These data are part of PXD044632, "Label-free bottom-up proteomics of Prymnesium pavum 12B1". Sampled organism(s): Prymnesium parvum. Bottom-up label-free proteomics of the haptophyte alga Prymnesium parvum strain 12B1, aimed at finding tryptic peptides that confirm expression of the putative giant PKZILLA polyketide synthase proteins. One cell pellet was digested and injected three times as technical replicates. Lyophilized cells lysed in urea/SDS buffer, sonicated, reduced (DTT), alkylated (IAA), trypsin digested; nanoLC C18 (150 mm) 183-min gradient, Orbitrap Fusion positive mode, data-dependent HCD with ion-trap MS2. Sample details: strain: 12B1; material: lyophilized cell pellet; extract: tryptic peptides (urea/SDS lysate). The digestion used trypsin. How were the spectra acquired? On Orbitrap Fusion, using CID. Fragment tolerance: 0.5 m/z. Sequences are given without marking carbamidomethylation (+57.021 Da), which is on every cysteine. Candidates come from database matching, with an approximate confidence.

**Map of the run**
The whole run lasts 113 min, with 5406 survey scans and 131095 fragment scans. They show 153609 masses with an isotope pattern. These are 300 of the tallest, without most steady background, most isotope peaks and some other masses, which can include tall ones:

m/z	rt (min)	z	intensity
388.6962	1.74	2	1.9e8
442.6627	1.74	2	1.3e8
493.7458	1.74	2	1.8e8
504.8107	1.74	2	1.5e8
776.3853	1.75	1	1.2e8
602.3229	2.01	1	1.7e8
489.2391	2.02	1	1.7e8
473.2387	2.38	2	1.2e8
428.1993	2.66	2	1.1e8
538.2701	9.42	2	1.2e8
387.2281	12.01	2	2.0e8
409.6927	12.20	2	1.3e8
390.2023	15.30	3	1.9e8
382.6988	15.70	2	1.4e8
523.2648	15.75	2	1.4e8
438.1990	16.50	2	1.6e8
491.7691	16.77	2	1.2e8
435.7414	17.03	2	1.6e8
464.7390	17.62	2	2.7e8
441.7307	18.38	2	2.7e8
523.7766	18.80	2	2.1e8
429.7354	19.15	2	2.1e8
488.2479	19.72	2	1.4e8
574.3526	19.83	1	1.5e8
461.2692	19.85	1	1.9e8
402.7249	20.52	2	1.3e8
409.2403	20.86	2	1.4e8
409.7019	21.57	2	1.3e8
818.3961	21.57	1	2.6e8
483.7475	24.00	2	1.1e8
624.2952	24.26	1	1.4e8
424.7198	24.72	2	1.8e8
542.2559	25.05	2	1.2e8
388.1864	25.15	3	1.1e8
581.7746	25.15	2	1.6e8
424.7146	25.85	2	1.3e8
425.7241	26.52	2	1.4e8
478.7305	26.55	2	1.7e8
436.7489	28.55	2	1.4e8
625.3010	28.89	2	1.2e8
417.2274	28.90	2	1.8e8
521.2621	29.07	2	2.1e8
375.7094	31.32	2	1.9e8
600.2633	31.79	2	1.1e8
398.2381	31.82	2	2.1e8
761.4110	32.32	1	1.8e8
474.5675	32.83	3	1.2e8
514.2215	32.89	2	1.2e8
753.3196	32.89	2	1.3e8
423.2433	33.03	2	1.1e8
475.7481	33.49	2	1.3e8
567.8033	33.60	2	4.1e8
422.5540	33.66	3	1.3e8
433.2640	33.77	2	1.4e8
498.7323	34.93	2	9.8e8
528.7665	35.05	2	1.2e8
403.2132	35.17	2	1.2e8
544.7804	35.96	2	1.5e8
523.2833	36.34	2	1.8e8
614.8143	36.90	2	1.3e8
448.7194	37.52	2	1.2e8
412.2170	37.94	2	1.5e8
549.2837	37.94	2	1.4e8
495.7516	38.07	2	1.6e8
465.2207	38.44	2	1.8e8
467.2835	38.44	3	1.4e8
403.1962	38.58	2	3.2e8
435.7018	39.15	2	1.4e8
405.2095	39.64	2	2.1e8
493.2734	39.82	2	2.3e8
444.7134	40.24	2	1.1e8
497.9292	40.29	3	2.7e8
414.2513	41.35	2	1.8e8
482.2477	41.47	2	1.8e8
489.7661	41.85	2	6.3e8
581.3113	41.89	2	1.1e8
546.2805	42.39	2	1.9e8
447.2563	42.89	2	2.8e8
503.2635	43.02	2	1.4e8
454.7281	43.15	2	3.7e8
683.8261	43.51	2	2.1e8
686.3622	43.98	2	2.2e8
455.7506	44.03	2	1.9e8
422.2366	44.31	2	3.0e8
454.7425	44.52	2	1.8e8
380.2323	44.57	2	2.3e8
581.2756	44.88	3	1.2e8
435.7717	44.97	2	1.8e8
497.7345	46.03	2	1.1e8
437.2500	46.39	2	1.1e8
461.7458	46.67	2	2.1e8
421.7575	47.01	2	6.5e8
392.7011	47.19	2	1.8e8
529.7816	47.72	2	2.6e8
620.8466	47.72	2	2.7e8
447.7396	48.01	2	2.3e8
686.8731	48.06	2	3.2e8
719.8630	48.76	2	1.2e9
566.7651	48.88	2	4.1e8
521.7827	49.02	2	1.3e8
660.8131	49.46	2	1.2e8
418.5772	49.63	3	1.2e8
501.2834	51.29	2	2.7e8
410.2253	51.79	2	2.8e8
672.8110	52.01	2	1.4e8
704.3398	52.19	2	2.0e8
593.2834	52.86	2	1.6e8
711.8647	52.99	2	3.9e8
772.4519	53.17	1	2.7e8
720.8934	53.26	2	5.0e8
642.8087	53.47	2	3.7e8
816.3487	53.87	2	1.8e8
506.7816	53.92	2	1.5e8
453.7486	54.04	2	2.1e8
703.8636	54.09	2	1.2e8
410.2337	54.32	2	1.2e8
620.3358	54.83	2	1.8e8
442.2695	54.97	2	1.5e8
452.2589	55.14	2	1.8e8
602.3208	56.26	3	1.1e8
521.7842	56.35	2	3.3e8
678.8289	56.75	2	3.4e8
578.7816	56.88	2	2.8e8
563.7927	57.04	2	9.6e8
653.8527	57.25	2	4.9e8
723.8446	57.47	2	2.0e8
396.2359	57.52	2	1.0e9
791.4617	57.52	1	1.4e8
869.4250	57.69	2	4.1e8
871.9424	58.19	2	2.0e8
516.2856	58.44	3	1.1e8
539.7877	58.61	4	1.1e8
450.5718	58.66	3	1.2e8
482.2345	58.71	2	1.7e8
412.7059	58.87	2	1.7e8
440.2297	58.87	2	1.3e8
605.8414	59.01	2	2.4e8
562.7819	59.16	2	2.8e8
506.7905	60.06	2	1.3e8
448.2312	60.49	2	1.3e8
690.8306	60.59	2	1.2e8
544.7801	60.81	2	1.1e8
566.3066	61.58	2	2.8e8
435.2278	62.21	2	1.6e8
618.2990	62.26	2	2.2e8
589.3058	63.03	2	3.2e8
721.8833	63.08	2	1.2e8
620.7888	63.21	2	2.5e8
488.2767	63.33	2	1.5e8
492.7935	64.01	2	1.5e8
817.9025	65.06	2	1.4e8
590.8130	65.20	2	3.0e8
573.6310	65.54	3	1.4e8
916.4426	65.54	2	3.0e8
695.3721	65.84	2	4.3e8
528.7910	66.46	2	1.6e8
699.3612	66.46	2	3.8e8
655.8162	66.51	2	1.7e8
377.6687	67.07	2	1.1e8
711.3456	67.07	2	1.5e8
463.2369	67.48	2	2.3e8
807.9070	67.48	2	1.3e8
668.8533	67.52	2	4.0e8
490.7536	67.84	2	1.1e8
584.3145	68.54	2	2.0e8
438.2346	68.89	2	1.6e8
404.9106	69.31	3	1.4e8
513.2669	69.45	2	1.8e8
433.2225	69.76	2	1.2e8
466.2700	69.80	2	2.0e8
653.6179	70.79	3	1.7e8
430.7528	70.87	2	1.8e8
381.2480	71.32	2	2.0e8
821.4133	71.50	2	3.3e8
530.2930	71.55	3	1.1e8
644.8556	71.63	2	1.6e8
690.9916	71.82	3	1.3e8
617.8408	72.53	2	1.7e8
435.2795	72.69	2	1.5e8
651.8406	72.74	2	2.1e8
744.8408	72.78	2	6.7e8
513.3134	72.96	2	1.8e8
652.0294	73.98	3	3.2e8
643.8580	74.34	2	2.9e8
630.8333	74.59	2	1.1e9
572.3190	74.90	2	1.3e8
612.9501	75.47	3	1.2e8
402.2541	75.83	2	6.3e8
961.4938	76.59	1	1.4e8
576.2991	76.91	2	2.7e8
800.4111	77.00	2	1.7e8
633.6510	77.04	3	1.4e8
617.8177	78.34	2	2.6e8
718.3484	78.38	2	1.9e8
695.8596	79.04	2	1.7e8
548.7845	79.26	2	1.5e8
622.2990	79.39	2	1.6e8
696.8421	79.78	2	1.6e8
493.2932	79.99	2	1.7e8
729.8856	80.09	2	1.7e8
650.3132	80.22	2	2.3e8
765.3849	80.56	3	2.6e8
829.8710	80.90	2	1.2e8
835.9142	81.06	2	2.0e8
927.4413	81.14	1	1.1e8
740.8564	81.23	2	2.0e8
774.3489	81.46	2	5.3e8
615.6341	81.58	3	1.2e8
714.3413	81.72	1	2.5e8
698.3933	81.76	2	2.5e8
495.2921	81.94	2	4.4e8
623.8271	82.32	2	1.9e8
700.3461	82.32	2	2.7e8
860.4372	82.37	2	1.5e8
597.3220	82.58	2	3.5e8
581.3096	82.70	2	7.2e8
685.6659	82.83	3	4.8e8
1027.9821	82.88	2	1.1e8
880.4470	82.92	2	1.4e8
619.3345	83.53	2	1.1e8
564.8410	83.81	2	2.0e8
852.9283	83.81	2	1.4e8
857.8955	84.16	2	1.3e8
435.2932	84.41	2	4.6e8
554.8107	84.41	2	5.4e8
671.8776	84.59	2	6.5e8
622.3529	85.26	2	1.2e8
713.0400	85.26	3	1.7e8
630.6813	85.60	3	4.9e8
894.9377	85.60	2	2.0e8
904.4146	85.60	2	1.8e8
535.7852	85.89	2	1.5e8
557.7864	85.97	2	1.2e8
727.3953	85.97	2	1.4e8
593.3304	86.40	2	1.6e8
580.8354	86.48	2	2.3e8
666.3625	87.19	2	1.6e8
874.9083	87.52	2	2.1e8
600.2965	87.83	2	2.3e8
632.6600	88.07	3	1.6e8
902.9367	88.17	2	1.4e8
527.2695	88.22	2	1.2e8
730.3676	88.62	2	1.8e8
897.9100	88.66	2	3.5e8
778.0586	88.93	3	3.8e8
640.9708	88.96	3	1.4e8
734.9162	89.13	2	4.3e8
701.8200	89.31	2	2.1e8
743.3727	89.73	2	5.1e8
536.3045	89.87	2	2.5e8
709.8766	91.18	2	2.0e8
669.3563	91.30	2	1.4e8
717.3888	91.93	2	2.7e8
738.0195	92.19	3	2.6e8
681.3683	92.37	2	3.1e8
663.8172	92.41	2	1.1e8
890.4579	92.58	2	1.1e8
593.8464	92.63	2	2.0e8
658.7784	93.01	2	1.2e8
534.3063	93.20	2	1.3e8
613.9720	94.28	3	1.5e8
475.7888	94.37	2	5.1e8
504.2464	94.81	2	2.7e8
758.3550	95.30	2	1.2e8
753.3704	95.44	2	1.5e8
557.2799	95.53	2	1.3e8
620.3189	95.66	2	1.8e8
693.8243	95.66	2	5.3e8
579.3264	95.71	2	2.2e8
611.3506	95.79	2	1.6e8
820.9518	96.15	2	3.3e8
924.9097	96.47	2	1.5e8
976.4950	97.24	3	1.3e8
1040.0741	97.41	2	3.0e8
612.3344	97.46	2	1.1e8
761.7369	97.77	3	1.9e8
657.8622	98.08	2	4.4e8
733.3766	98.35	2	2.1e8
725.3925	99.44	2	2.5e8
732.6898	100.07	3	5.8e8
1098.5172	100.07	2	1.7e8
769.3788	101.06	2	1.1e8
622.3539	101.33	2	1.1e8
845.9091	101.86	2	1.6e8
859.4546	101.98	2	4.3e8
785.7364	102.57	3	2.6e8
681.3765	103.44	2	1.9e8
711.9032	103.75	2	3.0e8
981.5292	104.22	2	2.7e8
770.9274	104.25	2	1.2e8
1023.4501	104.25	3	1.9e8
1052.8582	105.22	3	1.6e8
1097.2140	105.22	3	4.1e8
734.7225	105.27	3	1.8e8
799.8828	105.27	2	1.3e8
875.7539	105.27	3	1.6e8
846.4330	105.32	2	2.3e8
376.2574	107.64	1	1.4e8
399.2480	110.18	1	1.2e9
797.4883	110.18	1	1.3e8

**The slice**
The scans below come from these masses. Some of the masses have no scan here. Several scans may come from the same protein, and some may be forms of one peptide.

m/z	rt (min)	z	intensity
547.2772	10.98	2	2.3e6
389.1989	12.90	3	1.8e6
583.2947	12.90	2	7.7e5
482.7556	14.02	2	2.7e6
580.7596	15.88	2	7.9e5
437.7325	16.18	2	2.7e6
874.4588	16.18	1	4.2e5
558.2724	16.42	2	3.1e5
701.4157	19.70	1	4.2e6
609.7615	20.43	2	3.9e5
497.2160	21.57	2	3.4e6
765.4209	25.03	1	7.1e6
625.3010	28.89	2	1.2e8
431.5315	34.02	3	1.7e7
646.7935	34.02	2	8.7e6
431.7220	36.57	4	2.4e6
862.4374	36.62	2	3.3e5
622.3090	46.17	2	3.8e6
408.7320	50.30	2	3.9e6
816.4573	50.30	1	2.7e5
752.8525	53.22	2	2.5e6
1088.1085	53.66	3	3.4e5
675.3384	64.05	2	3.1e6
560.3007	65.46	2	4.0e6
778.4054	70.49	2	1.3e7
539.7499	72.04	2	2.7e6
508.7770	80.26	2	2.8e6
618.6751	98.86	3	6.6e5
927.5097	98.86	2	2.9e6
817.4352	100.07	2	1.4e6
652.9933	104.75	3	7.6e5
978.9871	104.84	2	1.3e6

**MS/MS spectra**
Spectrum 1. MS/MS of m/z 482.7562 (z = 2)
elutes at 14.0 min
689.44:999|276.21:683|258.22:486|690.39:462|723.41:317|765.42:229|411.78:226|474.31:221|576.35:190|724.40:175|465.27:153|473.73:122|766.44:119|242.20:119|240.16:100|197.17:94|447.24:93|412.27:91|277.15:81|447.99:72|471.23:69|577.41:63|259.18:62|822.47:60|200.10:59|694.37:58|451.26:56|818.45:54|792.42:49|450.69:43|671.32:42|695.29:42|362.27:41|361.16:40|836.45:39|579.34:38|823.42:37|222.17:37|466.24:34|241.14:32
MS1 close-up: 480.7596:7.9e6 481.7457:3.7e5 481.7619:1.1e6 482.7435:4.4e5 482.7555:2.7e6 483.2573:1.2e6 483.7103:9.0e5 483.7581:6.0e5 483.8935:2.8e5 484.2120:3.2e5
Peak assignments: [(242.20, "b3"), (258.22, "y2-H2O"), (276.21, "y2"), (362.27, "y6(2+)"), (411.78, "y7(2+)"), (447.24, "y8(2+)"), (473.73, "p-H2O(2+)"), (576.35, "y5"), (577.41, "y5+i"), (671.32, "b7-H2O"), (689.44, "b7"), (690.39, "b7+i"), (723.41, "y6"), (724.40, "y6+i"), (818.45, "b8"), (822.47, "y7"), (823.42, "y7+i")]
Leading candidate: AAVFGKDEK
Conf.: 0.99

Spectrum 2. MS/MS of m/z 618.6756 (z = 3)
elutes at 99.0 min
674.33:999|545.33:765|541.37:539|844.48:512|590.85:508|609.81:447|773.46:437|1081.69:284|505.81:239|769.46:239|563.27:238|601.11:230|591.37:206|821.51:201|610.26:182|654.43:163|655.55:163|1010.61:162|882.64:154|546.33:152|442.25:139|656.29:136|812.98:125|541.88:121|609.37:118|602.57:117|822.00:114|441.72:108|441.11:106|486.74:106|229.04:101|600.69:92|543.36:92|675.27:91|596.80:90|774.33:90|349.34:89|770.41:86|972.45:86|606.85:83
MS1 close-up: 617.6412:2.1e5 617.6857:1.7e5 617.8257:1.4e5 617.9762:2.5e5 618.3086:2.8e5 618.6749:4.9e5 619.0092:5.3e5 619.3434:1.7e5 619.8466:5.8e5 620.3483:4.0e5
Peak assignments: [(349.34, "y3"), (441.72, "b8(2+)"), (486.74, "y9(2+)"), (505.81, "b9(2+)"), (541.37, "b5 or b10(2+)"), (543.36, "y10(2+)"), (545.33, "y5"), (546.33, "y5+i"), (590.85, "b11(2+)"), (601.11, "y11(2+)"), (654.43, "b6"), (656.29, "y6-H2O"), (674.33, "y6"), (675.27, "y6+i"), (769.46, "b7"), (770.41, "b7+i"), (773.46, "y7"), (774.33, "y7+i"), (821.51, "y15(2+)"), (844.48, "y8"), (882.64, "b8"), (972.45, "y9"), (1010.61, "b9"), (1081.69, "b10")]
Leading candidate: LVLTNIDIQAVEPVDSK
Conf.: 0.99

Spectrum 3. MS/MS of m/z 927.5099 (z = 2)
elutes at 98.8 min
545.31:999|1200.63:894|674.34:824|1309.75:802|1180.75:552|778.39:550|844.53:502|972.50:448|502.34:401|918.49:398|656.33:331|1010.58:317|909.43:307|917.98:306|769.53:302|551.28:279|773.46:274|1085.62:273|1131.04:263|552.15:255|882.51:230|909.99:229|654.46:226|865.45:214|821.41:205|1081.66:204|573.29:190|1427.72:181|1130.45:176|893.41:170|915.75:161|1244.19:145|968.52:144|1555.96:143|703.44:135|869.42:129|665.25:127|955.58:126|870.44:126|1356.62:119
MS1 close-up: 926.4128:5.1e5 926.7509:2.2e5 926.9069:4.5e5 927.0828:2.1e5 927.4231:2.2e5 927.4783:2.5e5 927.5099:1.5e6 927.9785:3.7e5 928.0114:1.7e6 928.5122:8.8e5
The same neutral mass as scan 2, at another charge and at about the same time. Shared peaks include scan 2's b9, b10, y5, y6, y7, y8, y9 and y15(2+).
Peak assignments: [(545.31, "y5"), (654.46, "b6"), (656.33, "y6-H2O"), (674.34, "y6"), (769.53, "b7"), (773.46, "y7"), (821.41, "y15(2+)"), (844.53, "y8"), (865.45, "b8-NH3"), (882.51, "b8"), (918.49, "p-H2O(2+)"), (955.58, "y9-NH3"), (972.50, "y9"), (1010.58, "b9"), (1081.66, "b10"), (1085.62, "y10"), (1180.75, "b11"), (1200.63, "y11"), (1309.75, "b12"), (1427.72, "y13")]
Leading candidate: LVLTNIDIQAVEPVDSK
Conf.: 0.99

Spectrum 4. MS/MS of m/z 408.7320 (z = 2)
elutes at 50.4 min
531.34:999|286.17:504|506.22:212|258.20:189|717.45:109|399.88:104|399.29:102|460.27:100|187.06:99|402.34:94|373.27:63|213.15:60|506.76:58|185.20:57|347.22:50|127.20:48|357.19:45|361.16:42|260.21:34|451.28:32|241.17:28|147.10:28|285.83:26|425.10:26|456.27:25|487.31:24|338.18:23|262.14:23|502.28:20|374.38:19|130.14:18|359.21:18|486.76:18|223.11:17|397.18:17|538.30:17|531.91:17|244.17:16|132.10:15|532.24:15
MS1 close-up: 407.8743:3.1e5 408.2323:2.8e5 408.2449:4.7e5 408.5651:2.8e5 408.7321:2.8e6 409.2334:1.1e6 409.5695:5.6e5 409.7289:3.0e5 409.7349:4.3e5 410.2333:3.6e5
Peak assignments: [(147.10, "y1"), (258.20, "a2"), (262.14, "y2"), (286.17, "b2"), (357.19, "b3"), (361.16, "y3"), (399.88, "p-H2O(2+)"), (456.27, "b4"), (460.27, "y4"), (531.34, "y5"), (717.45, "y6")]
Leading candidate: VWAVVDK
Conf.: 0.99

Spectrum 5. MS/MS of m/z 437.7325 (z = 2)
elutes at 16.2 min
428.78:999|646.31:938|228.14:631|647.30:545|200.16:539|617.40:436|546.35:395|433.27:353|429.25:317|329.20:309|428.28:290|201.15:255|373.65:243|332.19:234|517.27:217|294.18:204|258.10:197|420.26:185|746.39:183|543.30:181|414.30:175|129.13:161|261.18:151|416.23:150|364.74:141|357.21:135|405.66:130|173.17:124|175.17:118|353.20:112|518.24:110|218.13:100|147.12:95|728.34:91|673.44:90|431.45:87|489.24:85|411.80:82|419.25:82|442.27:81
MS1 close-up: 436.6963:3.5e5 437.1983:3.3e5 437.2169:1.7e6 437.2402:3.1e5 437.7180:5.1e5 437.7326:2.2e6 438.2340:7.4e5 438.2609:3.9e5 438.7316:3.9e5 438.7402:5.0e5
Peak assignments: [(129.13, "b2"), (147.12, "y1"), (258.10, "b3"), (261.18, "y2"), (329.20, "b4"), (332.19, "y3"), (414.30, "a5"), (416.23, "y4-NH3"), (428.78, "p-H2O(2+)"), (433.27, "y4"), (442.27, "b5"), (543.30, "b6"), (546.35, "y5"), (617.40, "y6"), (728.34, "b8"), (746.39, "y7")]
Leading candidate: GAEALTANK
Conf.: 0.99

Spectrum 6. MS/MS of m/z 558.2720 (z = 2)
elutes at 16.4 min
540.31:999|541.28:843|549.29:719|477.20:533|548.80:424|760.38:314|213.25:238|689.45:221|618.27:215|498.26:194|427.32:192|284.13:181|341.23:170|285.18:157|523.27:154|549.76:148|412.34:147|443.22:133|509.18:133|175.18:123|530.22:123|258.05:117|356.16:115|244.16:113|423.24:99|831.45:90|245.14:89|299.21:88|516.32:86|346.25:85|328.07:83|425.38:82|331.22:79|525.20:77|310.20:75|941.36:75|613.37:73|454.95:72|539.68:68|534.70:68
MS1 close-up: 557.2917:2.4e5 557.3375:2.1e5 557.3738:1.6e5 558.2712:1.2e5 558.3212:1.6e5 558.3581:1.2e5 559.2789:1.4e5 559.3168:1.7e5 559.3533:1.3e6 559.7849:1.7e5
Peak assignments: [(175.18, "y1"), (356.16, "b5"), (427.32, "b6"), (498.26, "b7"), (549.29, "p-H2O(2+)"), (613.37, "b8"), (618.27, "y5"), (689.45, "y6"), (760.38, "y7"), (831.45, "y8"), (941.36, "b11")]
Leading candidate: AAAAAAADEAQR
Conf.: 0.99

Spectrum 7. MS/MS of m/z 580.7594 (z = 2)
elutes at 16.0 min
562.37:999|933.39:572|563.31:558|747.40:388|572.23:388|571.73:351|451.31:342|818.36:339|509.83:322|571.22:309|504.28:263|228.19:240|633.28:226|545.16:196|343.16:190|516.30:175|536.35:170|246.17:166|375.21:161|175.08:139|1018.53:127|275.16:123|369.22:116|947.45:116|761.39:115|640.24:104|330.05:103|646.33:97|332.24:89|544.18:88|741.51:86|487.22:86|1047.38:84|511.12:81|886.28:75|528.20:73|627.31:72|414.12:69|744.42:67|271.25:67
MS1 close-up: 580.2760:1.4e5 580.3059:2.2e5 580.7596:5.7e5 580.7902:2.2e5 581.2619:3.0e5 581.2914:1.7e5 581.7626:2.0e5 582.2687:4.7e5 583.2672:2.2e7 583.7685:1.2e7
Peak assignments: [(175.08, "y1"), (228.19, "b2"), (246.17, "y2"), (343.16, "b3"), (375.21, "y3"), (414.12, "b4"), (487.22, "y4-NH3"), (504.28, "y4"), (528.20, "b5"), (572.23, "p-H2O(2+)"), (633.28, "y5"), (640.24, "b6-NH3"), (747.40, "y6"), (818.36, "y7"), (933.39, "y8"), (1047.38, "y9")]
Leading candidate: LNDANEEEAR
Conf.: 0.99

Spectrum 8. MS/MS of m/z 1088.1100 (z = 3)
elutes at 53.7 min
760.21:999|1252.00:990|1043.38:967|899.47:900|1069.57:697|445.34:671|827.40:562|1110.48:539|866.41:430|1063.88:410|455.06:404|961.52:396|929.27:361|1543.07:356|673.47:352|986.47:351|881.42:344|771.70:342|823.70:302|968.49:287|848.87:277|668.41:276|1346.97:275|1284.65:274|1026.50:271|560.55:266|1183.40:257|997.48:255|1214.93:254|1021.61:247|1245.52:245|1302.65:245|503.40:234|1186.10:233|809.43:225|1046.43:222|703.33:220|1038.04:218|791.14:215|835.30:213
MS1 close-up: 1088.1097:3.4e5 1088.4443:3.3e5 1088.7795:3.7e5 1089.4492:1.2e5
Peak assignments: [(760.21, "y7"), (835.30, "b22(3+)"), (881.42, "b15(2+)"), (997.48, "y18-H2O(2+)"), (1043.38, "y10"), (1046.43, "b18(2+)"), (1110.48, "b19(2+)"), (1252.00, "b22(2+)")]
Leading candidate: YKDAAADEEEERQPEAEEEPGEPEEDEAA
Conf.: 0.60
Runners-up: another sequence or form (confidence 0.40)

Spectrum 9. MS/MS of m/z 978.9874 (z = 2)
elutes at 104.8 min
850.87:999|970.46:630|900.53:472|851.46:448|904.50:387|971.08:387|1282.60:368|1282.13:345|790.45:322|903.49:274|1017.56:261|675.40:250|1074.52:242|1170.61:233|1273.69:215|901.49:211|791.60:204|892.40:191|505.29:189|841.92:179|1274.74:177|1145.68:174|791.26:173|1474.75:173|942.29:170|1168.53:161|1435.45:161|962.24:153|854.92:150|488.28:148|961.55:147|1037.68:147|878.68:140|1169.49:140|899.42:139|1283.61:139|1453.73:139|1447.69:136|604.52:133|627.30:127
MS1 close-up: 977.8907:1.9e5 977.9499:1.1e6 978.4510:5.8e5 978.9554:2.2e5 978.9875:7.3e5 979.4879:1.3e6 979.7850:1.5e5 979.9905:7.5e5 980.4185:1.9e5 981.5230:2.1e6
Peak assignments: [(488.28, "y4-NH3"), (505.29, "y4"), (604.52, "y5"), (675.40, "y6"), (790.45, "y7"), (791.26, "y7+i"), (850.87, "y15(2+)"), (903.49, "y8"), (970.46, "p-H2O(2+)"), (1145.68, "y10"), (1273.69, "y11"), (1274.74, "y11+i"), (1282.60, "b12"), (1283.61, "b12+i")]
Leading candidate: VGTPEEAQEILDAVQETK
Conf.: 0.99

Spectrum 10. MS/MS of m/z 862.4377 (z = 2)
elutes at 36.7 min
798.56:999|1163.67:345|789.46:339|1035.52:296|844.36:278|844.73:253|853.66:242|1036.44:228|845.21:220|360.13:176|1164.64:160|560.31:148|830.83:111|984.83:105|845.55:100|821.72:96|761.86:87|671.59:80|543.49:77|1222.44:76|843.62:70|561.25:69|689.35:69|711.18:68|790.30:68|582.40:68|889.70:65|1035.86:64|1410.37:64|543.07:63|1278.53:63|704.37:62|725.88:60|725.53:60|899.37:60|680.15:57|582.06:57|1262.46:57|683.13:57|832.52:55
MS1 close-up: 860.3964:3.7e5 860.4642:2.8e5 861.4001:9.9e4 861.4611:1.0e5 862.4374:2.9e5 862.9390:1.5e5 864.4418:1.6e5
Peak assignments: [(560.31, "y5"), (561.25, "b6"), (582.40, "y10(2+)"), (689.35, "b7"), (704.37, "y12-H2O(2+)"), (761.86, "y13(2+)"), (789.46, "b15(2+)"), (853.66, "p-H2O(2+)"), (899.37, "b9"), (1035.52, "y9"), (1163.67, "y10"), (1164.64, "b11")]
Leading candidate: GGSPFDKPIHQGVQEK
Conf.: 0.99

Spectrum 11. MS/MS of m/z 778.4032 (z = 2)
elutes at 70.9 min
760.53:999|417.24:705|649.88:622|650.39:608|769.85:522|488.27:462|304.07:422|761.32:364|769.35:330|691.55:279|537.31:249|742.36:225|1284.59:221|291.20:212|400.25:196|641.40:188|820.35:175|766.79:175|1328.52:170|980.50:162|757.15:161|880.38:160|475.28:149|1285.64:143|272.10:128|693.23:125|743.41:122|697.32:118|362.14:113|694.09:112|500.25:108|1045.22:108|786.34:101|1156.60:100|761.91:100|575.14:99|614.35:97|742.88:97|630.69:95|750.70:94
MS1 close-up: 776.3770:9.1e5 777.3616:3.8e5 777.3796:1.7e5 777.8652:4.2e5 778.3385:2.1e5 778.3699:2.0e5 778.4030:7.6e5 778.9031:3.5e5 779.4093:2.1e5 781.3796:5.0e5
Peak assignments: [(272.10, "y2"), (400.25, "y3"), (500.25, "b5-H2O"), (537.31, "y4"), (575.14, "b6"), (649.88, "y11(2+)"), (650.39, "y5"), (691.55, "b13(2+)"), (769.35, "p-H2O(2+)"), (880.38, "y7"), (1156.60, "b11"), (1284.59, "b12"), (1285.64, "b12+i")]
Leading candidate: SGLPYGTVMLHQPR
Conf.: 0.99

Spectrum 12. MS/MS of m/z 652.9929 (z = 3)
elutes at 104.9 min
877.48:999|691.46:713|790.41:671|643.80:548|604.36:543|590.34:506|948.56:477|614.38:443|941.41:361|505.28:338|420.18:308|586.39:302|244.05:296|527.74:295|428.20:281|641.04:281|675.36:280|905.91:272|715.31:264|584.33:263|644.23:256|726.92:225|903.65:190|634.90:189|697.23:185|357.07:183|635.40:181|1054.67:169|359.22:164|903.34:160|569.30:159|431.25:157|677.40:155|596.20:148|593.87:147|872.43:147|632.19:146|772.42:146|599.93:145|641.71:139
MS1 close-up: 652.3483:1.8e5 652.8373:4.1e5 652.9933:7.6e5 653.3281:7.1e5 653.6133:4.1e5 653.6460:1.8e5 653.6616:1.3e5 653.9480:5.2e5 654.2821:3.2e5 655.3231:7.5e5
Same neutral mass as scan 9, at another charge and at about the same time. The peaks in common include that scan's y4, y5, y6 and y7.
Peak assignments: [(359.22, "y3-H2O"), (505.28, "y4"), (527.74, "b10(2+)"), (584.33, "b11(2+)"), (604.36, "y5"), (641.71, "b12(2+)"), (675.36, "y6"), (677.40, "b13(2+)"), (726.92, "b14(2+)"), (772.42, "y7-H2O"), (790.41, "y7"), (905.91, "b17(2+)"), (941.41, "b9"), (1054.67, "b10")]
Leading candidate: VGTPEEAQEILDAVQETK
Conf.: 0.90

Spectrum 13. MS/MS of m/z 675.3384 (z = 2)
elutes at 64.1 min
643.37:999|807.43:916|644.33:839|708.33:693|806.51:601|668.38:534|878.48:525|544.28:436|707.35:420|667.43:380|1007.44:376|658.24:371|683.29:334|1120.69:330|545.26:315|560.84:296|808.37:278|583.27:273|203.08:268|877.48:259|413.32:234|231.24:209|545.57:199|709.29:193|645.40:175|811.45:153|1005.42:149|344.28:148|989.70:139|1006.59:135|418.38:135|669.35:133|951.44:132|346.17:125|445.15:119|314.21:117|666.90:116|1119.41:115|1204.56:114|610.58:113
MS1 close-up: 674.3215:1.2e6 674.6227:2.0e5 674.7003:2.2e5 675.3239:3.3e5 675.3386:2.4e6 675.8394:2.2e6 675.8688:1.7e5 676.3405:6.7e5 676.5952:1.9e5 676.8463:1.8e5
Peak assignments: [(203.08, "a2"), (231.24, "b2"), (344.28, "b3"), (346.17, "y3"), (544.28, "b5"), (643.37, "y6"), (707.35, "b6"), (806.51, "y7"), (877.48, "y8")]
Leading candidate: MVLEAYPEAAQK
Conf.: 0.99

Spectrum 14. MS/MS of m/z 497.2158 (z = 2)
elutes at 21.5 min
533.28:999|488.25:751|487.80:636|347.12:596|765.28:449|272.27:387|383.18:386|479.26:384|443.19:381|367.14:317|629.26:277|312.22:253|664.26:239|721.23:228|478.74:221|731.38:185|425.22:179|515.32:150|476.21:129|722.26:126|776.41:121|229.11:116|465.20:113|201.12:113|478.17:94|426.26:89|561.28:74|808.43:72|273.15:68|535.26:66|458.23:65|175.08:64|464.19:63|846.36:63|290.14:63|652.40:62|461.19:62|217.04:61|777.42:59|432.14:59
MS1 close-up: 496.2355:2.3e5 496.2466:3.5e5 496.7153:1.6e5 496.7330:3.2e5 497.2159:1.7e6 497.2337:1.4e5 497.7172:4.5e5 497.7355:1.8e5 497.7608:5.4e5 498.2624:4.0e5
Peak assignments: [(175.08, "y1"), (201.12, "a2"), (229.11, "b2"), (290.14, "y2"), (312.22, "b3-H2O"), (347.12, "y3"), (383.18, "y7(2+)"), (443.19, "b4-H2O"), (458.23, "y4-H2O"), (461.19, "b4"), (476.21, "y4"), (488.25, "p-H2O(2+)"), (533.28, "y5"), (629.26, "b6-H2O"), (664.26, "y6"), (765.28, "y7"), (846.36, "y8-H2O")]
Leading candidate: EVTMGEGDR
Conf.: 0.99

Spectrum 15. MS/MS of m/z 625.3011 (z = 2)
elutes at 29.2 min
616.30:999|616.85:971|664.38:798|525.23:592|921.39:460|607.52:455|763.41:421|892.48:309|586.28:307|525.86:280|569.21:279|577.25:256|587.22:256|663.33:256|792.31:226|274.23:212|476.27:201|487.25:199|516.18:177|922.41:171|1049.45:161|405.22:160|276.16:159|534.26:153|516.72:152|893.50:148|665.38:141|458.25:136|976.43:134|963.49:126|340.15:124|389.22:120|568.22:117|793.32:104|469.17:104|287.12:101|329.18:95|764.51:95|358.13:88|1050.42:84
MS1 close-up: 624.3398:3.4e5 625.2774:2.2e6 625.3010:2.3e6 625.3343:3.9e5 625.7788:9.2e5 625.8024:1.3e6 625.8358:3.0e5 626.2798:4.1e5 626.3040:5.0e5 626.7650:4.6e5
Peak assignments: [(276.16, "y2"), (389.22, "y3"), (458.25, "y4-H2O"), (469.17, "b6-H2O"), (476.27, "y4"), (487.25, "b6"), (616.30, "p-H2O(2+)"), (763.41, "y7"), (764.51, "y7+i")]
Leading candidate: ADATAGASESITR
Conf.: 0.70
Runners-up: ADAATGASESITR (confidence 0.05); another sequence or form (confidence 0.25)
The order of two neighbouring residues is in doubt.

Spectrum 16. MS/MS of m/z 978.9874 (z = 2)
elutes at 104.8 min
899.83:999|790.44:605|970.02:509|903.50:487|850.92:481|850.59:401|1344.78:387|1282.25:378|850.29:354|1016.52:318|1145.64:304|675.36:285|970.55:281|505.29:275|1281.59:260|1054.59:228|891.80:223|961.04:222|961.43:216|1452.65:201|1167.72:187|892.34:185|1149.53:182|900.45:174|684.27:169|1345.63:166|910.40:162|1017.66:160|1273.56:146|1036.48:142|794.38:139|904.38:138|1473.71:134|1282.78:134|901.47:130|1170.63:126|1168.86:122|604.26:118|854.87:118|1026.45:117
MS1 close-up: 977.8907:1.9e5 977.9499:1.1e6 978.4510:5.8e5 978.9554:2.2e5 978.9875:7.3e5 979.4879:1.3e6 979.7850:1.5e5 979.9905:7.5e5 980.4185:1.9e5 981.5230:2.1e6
Same precursor as scan 9 and at about the same time. Recurring here: that scan's y4, y5, y6, y7, y8, y10, y11 and y15(2+).
Peak assignments: [(505.29, "y4"), (604.26, "y5"), (675.36, "y6"), (684.27, "b7"), (790.44, "y7"), (794.38, "b8-H2O"), (850.92, "y15(2+)"), (903.50, "y8"), (904.38, "y8+i"), (970.02, "p-H2O(2+)"), (1016.52, "y9"), (1017.66, "y9+i"), (1036.48, "b10-H2O"), (1054.59, "b10"), (1145.64, "y10"), (1149.53, "b11-H2O"), (1167.72, "b11"), (1168.86, "b11+i"), (1273.56, "y11"), (1344.78, "y12"), (1345.63, "y12+i"), (1452.65, "b14"), (1473.71, "y13")]
Leading candidate: VGTPEEAQEILDAVQETK
Conf.: 0.99

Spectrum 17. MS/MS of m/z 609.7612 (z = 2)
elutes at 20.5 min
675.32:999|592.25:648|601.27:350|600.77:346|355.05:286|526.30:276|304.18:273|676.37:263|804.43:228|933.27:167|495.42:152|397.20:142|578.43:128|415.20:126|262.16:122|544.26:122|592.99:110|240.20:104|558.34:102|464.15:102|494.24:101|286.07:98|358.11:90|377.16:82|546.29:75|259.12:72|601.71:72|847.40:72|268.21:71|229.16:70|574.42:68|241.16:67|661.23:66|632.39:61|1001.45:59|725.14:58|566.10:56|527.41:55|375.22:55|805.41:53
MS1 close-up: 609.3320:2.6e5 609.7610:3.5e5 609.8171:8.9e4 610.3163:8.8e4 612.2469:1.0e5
Peak assignments: [(262.16, "y2"), (268.21, "b3-H2O"), (286.07, "b3"), (377.16, "y3"), (397.20, "b4-H2O"), (415.20, "b4"), (464.15, "y4"), (526.30, "b5-H2O"), (527.41, "b5-H2O+i"), (544.26, "b5"), (578.43, "y5"), (600.77, "p-H2O(2+)"), (675.32, "y6"), (676.37, "y6+i"), (804.43, "y7"), (805.41, "y7+i"), (933.27, "y8")]
Leading candidate: EGVEEPNSDSR
Conf.: 0.99

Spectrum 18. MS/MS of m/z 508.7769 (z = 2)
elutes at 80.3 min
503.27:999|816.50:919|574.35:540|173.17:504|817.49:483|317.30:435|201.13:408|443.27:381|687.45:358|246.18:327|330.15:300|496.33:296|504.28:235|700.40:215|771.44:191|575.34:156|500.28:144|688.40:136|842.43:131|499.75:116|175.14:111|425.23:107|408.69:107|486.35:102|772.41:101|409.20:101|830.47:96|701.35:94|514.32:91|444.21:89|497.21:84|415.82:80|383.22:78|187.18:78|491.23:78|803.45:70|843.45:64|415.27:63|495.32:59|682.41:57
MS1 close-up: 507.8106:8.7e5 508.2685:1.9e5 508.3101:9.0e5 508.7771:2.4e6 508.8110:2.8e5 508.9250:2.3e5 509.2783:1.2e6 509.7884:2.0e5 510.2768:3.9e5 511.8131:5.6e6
Peak assignments: [(173.17, "a2"), (175.14, "y1"), (201.13, "b2"), (246.18, "y2"), (317.30, "y3"), (330.15, "b3"), (408.69, "y7(2+)"), (415.27, "a4"), (425.23, "b4-H2O"), (443.27, "b4"), (444.21, "b4+i"), (486.35, "a5 or y4-NH3"), (496.33, "b5-H2O"), (497.21, "b5-H2O+i"), (499.75, "p-H2O(2+)"), (503.27, "y4"), (504.28, "y4+i"), (514.32, "b5"), (574.35, "y5"), (575.34, "y5+i"), (682.41, "b6-H2O"), (687.45, "y6"), (688.40, "y6+i"), (700.40, "b6"), (701.35, "b6+i"), (771.44, "b7"), (772.41, "b7+i"), (816.50, "y7"), (817.49, "y7+i"), (842.43, "b8"), (843.45, "b8+i")]
Leading candidate: SIELAWAAR
Conf.: 0.99

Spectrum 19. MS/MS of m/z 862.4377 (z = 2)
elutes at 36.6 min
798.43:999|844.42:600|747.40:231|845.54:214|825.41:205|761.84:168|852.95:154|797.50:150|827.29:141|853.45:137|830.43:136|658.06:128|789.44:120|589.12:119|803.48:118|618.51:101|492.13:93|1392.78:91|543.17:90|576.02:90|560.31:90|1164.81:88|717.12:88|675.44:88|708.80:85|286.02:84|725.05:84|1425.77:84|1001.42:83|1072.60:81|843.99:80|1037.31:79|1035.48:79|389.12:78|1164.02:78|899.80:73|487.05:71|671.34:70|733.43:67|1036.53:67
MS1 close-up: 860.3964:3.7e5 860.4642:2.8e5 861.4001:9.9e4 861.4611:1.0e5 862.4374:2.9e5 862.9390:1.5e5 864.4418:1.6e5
The same precursor as scan 10 and at about the same time. Recurring here: scan 10's b11, b15(2+), y5, y9 and y13(2+).
Peak assignments: [(543.17, "b6-H2O"), (560.31, "y5"), (725.05, "b14(2+)"), (761.84, "y13(2+)"), (789.44, "b15(2+)"), (825.41, "y7"), (853.45, "p-H2O(2+)"), (1035.48, "y9"), (1164.81, "b11"), (1425.77, "y12")]
Leading candidate: GGSPFDKPIHQGVQEK
Conf.: 0.99

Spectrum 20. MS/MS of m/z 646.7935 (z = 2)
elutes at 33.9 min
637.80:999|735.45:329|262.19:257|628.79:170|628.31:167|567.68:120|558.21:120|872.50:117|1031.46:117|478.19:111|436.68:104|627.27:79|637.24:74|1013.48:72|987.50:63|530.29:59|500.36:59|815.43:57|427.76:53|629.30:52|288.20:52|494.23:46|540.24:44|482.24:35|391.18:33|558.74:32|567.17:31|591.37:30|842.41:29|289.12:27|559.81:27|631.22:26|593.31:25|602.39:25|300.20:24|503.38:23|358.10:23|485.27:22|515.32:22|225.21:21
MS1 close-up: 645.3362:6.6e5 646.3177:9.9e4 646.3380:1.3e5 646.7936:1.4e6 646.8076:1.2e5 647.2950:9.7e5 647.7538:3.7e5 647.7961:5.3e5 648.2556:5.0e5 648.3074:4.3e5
Peak assignments: [(262.19, "y2"), (288.20, "b3-H2O"), (391.18, "y3"), (436.68, "y8(2+)"), (478.19, "y4"), (494.23, "y9(2+)"), (530.29, "a5"), (540.24, "b5-H2O"), (558.21, "b5"), (567.68, "y10(2+)"), (591.37, "y5"), (627.27, "b6-H2O"), (628.31, "b6-NH3"), (637.80, "p-H2O(2+)"), (735.45, "y7"), (815.43, "b8"), (872.50, "y8"), (987.50, "y9"), (1013.48, "b10-H2O"), (1031.46, "b10")]
Leading candidate: GTFDHSGLSESR
Conf.: 0.99

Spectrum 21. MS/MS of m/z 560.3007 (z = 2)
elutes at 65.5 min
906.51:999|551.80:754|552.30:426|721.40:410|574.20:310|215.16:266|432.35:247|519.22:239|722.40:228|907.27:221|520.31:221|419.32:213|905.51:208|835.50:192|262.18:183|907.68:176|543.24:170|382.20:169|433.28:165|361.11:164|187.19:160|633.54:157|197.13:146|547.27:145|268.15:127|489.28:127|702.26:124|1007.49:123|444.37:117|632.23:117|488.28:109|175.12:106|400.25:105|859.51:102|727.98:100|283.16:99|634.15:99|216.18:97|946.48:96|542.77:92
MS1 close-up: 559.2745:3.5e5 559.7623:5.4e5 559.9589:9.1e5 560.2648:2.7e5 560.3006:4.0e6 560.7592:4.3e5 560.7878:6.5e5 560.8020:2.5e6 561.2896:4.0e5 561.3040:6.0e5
Peak assignments: [(175.12, "y1"), (187.19, "a2"), (197.13, "b2-H2O"), (215.16, "b2"), (262.18, "y2"), (268.15, "b3-H2O"), (432.35, "y4"), (488.28, "b5"), (519.22, "y5"), (905.51, "y9")]
Leading candidate: ITASDLSGLSR
Conf.: 0.99

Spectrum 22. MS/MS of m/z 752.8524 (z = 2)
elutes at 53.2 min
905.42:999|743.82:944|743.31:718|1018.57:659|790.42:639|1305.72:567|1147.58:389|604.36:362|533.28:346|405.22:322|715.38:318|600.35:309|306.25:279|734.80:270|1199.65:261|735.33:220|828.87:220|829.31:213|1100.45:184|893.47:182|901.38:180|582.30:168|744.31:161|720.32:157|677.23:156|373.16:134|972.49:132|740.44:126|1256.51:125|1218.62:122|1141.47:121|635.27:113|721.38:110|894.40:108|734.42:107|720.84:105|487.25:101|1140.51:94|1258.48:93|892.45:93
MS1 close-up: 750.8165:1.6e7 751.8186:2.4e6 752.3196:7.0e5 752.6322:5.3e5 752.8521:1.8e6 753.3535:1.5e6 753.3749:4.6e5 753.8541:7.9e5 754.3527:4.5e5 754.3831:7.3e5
Peak assignments: [(306.25, "y2"), (405.22, "y3"), (487.25, "b5"), (533.28, "y4"), (582.30, "b6-H2O"), (600.35, "b6"), (604.36, "y5"), (715.38, "b7"), (743.82, "p-H2O(2+)"), (790.42, "y7"), (901.38, "b9"), (905.42, "y8"), (972.49, "b10"), (1018.57, "y9"), (1100.45, "b11"), (1147.58, "y10"), (1199.65, "b12"), (1218.62, "y11"), (1305.72, "y12")]
Leading candidate: AQSAEIDGEAQVMR
Conf.: 0.99

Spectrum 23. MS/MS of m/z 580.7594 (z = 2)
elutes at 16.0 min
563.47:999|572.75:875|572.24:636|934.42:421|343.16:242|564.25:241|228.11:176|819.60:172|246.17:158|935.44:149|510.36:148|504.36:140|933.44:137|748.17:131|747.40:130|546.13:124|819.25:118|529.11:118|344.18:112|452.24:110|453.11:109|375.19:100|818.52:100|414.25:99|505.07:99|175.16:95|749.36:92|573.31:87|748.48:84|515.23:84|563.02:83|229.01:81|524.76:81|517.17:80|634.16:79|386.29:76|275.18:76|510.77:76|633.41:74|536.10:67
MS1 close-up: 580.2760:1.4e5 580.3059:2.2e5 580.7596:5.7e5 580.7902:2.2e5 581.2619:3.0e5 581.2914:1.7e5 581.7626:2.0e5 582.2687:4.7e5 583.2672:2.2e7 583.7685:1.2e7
The same precursor as scan 7 and at about the same time. Shared peaks include scan 7's y1, y2, y3, y4, y5, y6, y7 and y8.
Peak assignments: [(175.16, "y1"), (228.11, "b2"), (246.17, "y2"), (343.16, "b3"), (375.19, "y3"), (386.29, "a4"), (414.25, "b4"), (504.36, "y4"), (510.36, "b5-H2O"), (572.24, "p-H2O(2+)"), (633.41, "y5"), (747.40, "y6"), (818.52, "y7"), (933.44, "y8")]
Leading candidate: LNDANEEEAR
Conf.: 0.99

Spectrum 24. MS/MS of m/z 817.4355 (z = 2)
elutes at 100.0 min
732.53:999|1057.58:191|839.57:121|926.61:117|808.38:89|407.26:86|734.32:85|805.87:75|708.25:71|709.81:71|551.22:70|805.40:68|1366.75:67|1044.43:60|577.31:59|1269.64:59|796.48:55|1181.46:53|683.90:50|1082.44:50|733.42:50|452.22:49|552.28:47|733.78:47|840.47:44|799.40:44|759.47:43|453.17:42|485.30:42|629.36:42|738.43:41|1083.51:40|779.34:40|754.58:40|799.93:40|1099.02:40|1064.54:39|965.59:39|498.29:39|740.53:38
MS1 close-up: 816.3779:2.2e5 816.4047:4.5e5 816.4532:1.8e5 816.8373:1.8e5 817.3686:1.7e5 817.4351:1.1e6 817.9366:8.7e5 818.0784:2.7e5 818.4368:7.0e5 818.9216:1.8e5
Peak assignments: [(498.29, "y4-H2O"), (577.31, "b6"), (629.36, "y5"), (683.90, "y12(2+)"), (708.25, "b7"), (732.53, "y13(2+)"), (805.40, "b8"), (808.38, "p-H2O(2+)"), (926.61, "y8"), (1057.58, "y9"), (1269.64, "y11"), (1366.75, "y12")]
Leading candidate: LGPPPDMPSLLLNNR
Conf.: 0.99

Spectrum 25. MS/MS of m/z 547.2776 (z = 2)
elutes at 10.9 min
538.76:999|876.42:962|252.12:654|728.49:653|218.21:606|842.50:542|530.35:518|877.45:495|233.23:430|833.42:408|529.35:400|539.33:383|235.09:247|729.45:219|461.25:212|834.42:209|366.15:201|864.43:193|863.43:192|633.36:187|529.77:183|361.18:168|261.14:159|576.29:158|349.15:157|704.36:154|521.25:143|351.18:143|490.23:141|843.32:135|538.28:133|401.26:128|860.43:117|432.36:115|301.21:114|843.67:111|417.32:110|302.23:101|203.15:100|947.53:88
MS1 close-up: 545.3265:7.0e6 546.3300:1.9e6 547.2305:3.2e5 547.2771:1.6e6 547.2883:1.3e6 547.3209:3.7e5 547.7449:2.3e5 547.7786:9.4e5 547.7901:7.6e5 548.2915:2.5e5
Peak assignments: [(218.21, "y2"), (233.23, "a2"), (261.14, "b2"), (417.32, "y7(2+)"), (461.25, "y4"), (538.76, "p-H2O(2+)"), (576.29, "y5"), (633.36, "b5"), (704.36, "y6"), (833.42, "y7"), (834.42, "y7+i"), (876.42, "b7"), (877.45, "b7+i"), (947.53, "b8")]
Leading candidate: FIEKDQDAK
Conf.: 0.99

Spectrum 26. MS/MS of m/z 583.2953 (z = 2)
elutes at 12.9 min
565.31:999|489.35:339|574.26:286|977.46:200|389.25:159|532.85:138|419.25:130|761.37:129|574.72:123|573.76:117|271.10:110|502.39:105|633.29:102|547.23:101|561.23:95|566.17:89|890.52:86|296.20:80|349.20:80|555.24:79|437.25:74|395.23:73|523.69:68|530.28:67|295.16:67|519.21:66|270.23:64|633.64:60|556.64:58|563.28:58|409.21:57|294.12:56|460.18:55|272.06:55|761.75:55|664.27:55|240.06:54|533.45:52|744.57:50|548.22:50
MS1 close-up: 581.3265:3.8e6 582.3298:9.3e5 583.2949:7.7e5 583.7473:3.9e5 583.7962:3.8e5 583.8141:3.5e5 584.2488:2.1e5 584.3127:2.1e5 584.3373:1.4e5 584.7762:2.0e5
Peak assignments: [(389.25, "y3"), (489.35, "y8(2+)"), (502.39, "y4"), (523.69, "y9-H2O(2+)"), (532.85, "y9(2+)"), (574.26, "p-H2O(2+)"), (633.29, "y5"), (664.27, "b6"), (761.37, "y6"), (890.52, "y7"), (977.46, "y8")]
Leading candidate: TSSEQMLNKK
Conf.: 0.99

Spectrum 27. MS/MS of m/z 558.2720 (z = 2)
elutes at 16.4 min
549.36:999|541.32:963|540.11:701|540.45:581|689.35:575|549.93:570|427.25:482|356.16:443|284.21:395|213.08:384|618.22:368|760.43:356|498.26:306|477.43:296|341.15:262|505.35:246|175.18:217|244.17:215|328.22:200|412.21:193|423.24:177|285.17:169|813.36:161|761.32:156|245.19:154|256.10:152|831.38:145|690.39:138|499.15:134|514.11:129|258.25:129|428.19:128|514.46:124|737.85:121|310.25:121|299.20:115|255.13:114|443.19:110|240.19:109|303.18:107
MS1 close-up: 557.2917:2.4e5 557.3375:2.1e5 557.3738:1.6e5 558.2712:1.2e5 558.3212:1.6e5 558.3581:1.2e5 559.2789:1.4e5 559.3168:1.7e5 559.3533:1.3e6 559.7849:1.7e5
Same precursor as scan 6 and at about the same time. Recurring here: scan 6's b5, b6, b7, y1, y5, y6, y7 and y8.
Peak assignments: [(175.18, "y1"), (303.18, "y2"), (328.22, "a5"), (356.16, "b5"), (427.25, "b6"), (428.19, "b6+i"), (498.26, "b7"), (499.15, "b7+i"), (549.36, "p-H2O(2+)"), (618.22, "y5"), (689.35, "y6"), (690.39, "y6+i"), (760.43, "y7"), (761.32, "y7+i"), (813.36, "b10"), (831.38, "y8")]
Leading candidate: AAAAAAADEAQR
Conf.: 0.99

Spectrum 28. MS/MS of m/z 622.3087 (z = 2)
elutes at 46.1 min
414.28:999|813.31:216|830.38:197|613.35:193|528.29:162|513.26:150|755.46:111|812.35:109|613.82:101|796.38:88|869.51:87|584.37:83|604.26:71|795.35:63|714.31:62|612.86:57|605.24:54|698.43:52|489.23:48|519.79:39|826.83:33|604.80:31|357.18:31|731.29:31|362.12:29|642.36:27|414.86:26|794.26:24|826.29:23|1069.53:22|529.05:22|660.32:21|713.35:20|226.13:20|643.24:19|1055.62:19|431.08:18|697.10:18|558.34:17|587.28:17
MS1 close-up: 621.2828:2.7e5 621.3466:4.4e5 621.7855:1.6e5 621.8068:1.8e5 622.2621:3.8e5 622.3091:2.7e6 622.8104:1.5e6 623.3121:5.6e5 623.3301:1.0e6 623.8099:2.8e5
Peak assignments: [(357.18, "b3-H2O"), (414.28, "y4"), (489.23, "b4"), (513.26, "y5"), (528.29, "b5-H2O or y10(2+)"), (584.37, "y6"), (613.35, "p-H2O(2+)"), (642.36, "b6-H2O"), (660.32, "b6"), (698.43, "y7"), (713.35, "b7-H2O"), (714.31, "b7-NH3"), (731.29, "b7"), (755.46, "y8"), (812.35, "b8-H2O"), (813.31, "b8-NH3"), (830.38, "b8"), (869.51, "y9"), (1069.53, "b11")]
Leading candidate: TSWNGNAVPAAR
Conf.: 0.99

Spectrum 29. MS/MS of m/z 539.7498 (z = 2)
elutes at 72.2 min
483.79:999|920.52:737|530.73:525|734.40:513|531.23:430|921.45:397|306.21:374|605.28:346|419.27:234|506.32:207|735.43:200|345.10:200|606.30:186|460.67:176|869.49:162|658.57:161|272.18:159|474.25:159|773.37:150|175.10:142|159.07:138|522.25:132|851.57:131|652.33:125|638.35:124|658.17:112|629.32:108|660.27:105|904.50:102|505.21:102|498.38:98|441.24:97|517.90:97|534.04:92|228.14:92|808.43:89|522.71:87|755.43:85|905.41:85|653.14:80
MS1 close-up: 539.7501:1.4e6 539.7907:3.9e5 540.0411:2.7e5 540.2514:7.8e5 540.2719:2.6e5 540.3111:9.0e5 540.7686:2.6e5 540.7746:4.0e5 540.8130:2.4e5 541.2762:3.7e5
Peak assignments: [(175.10, "y1"), (306.21, "y2"), (345.10, "b4"), (419.27, "y3"), (460.67, "y7(2+)"), (474.25, "b5"), (530.73, "p-H2O(2+)"), (605.28, "y4"), (660.27, "b6"), (734.40, "y5"), (735.43, "y5+i"), (755.43, "b7-H2O"), (773.37, "b7"), (904.50, "b8"), (920.52, "y7"), (921.45, "y7+i")]
Leading candidate: SAGEEWLMR
Conf.: 0.99

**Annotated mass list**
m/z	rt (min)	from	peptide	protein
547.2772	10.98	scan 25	FIEKDQDAK	4-hydroxy-3-methylbut-2-enyl diphosphate reductase (A0AB34JCY7)
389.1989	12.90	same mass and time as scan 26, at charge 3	TSSEQMLNKK	4-hydroxy-3-methylbut-2-enyl diphosphate reductase (A0AB34JCY7)
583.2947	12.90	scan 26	TSSEQMLNKK	4-hydroxy-3-methylbut-2-enyl diphosphate reductase (A0AB34JCY7)
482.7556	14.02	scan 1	AAVFGKDEK	Major vault protein (A0AB34JZD3)
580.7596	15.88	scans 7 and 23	LNDANEEEAR	Beta-catenin-like protein 1 N-terminal domain-containing protein (A0AB34JLP4)
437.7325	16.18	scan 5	GAEALTANK	Uncharacterized protein (A0AB34JVG9)
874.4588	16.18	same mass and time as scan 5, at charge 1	GAEALTANK	Uncharacterized protein (A0AB34JVG9)
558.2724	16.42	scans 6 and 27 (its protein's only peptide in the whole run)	AAAAAAADEAQR	Uncharacterized protein (A0AB34IZU4) (rests on one peptide)
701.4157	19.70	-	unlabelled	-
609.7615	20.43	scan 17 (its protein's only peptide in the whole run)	EGVEEPNSDSR	HELP domain-containing protein (A0AB34JRJ7) (rests on one peptide)
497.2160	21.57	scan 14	EVTMGEGDR	4-hydroxy-3-methylbut-2-enyl diphosphate reductase (A0AB34JCY7)
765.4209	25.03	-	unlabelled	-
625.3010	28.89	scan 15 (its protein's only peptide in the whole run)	ADATAGASESITR (uncertain)	Uncharacterized protein (A0AB34K1Y5), if the peptide is right (rests on one peptide)
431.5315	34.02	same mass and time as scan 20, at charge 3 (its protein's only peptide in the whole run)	GTFDHSGLSESR	Uncharacterized protein (A0AB34JVQ6) (rests on one peptide)
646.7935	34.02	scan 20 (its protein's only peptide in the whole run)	GTFDHSGLSESR	Uncharacterized protein (A0AB34JVQ6) (rests on one peptide)
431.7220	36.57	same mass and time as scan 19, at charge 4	GGSPFDKPIHQGVQEK	4-hydroxy-3-methylbut-2-enyl diphosphate reductase (A0AB34JCY7)
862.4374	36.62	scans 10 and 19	GGSPFDKPIHQGVQEK	4-hydroxy-3-methylbut-2-enyl diphosphate reductase (A0AB34JCY7)
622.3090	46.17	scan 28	TSWNGNAVPAAR	Major vault protein (A0AB34JZD3)
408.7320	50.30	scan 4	VWAVVDK	4-hydroxy-3-methylbut-2-enyl diphosphate reductase (A0AB34JCY7)
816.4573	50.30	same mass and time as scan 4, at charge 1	VWAVVDK	4-hydroxy-3-methylbut-2-enyl diphosphate reductase (A0AB34JCY7)
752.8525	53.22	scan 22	AQSAEIDGEAQVMR	Major vault protein (A0AB34JZD3)
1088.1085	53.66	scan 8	YKDAAADEEEERQPEAEEEPGEPEEDEAA (uncertain)	Beta-catenin-like protein 1 N-terminal domain-containing protein (A0AB34JLP4), if the peptide is right
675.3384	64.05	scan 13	MVLEAYPEAAQK	Uncharacterized protein (A0AB34JVG9)
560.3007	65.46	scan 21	ITASDLSGLSR	ATP-dependent Clp protease proteolytic subunit (A0AB34JR81)
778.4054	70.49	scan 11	SGLPYGTVMLHQPR	ATP-dependent Clp protease proteolytic subunit (A0AB34JR81)
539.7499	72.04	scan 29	SAGEEWLMR	Major vault protein (A0AB34JZD3)
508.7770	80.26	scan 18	SIELAWAAR	4-hydroxy-3-methylbut-2-enyl diphosphate reductase (A0AB34JCY7)
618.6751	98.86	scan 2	LVLTNIDIQAVEPVDSK	Major vault protein (A0AB34JZD3)
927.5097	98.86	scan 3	LVLTNIDIQAVEPVDSK	Major vault protein (A0AB34JZD3)
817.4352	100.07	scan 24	LGPPPDMPSLLLNNR	ATP-dependent Clp protease proteolytic subunit (A0AB34JR81)
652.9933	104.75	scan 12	VGTPEEAQEILDAVQETK	Uncharacterized protein (A0AB34JVG9)
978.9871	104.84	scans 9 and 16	VGTPEEAQEILDAVQETK	Uncharacterized protein (A0AB34JVG9)

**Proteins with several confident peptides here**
- Scans 1, 2, 3, 22, 28 and 29: 5 peptides of Major vault protein (AB1Y20_020887, A0AB34JZD3). These scans cover residues 221-229, 472-483, 632-640, 649-665 and 746-759 of its 870 residues.
- Scans 4, 10, 14, 18, 19, 25 and 26: 6 peptides of 4-hydroxy-3-methylbut-2-enyl diphosphate reductase (AB1Y20_023060, A0AB34JCY7). These scans cover residues 44-53, 68-83, 103-111, 130-138, 169-177 and 224-230 of its 476 residues.
- Scans 5, 9, 12, 13 and 16: 3 peptides of Uncharacterized protein (AB1Y20_019799, A0AB34JVG9). These scans cover residues 127-138, 171-179 and 231-248 of its 266 residues.
- Scans 11, 21 and 24: 3 peptides of ATP-dependent Clp protease proteolytic subunit (AB1Y20_018959, A0AB34JR81). These scans cover residues 56-70, 164-177 and 253-263 of its 266 residues.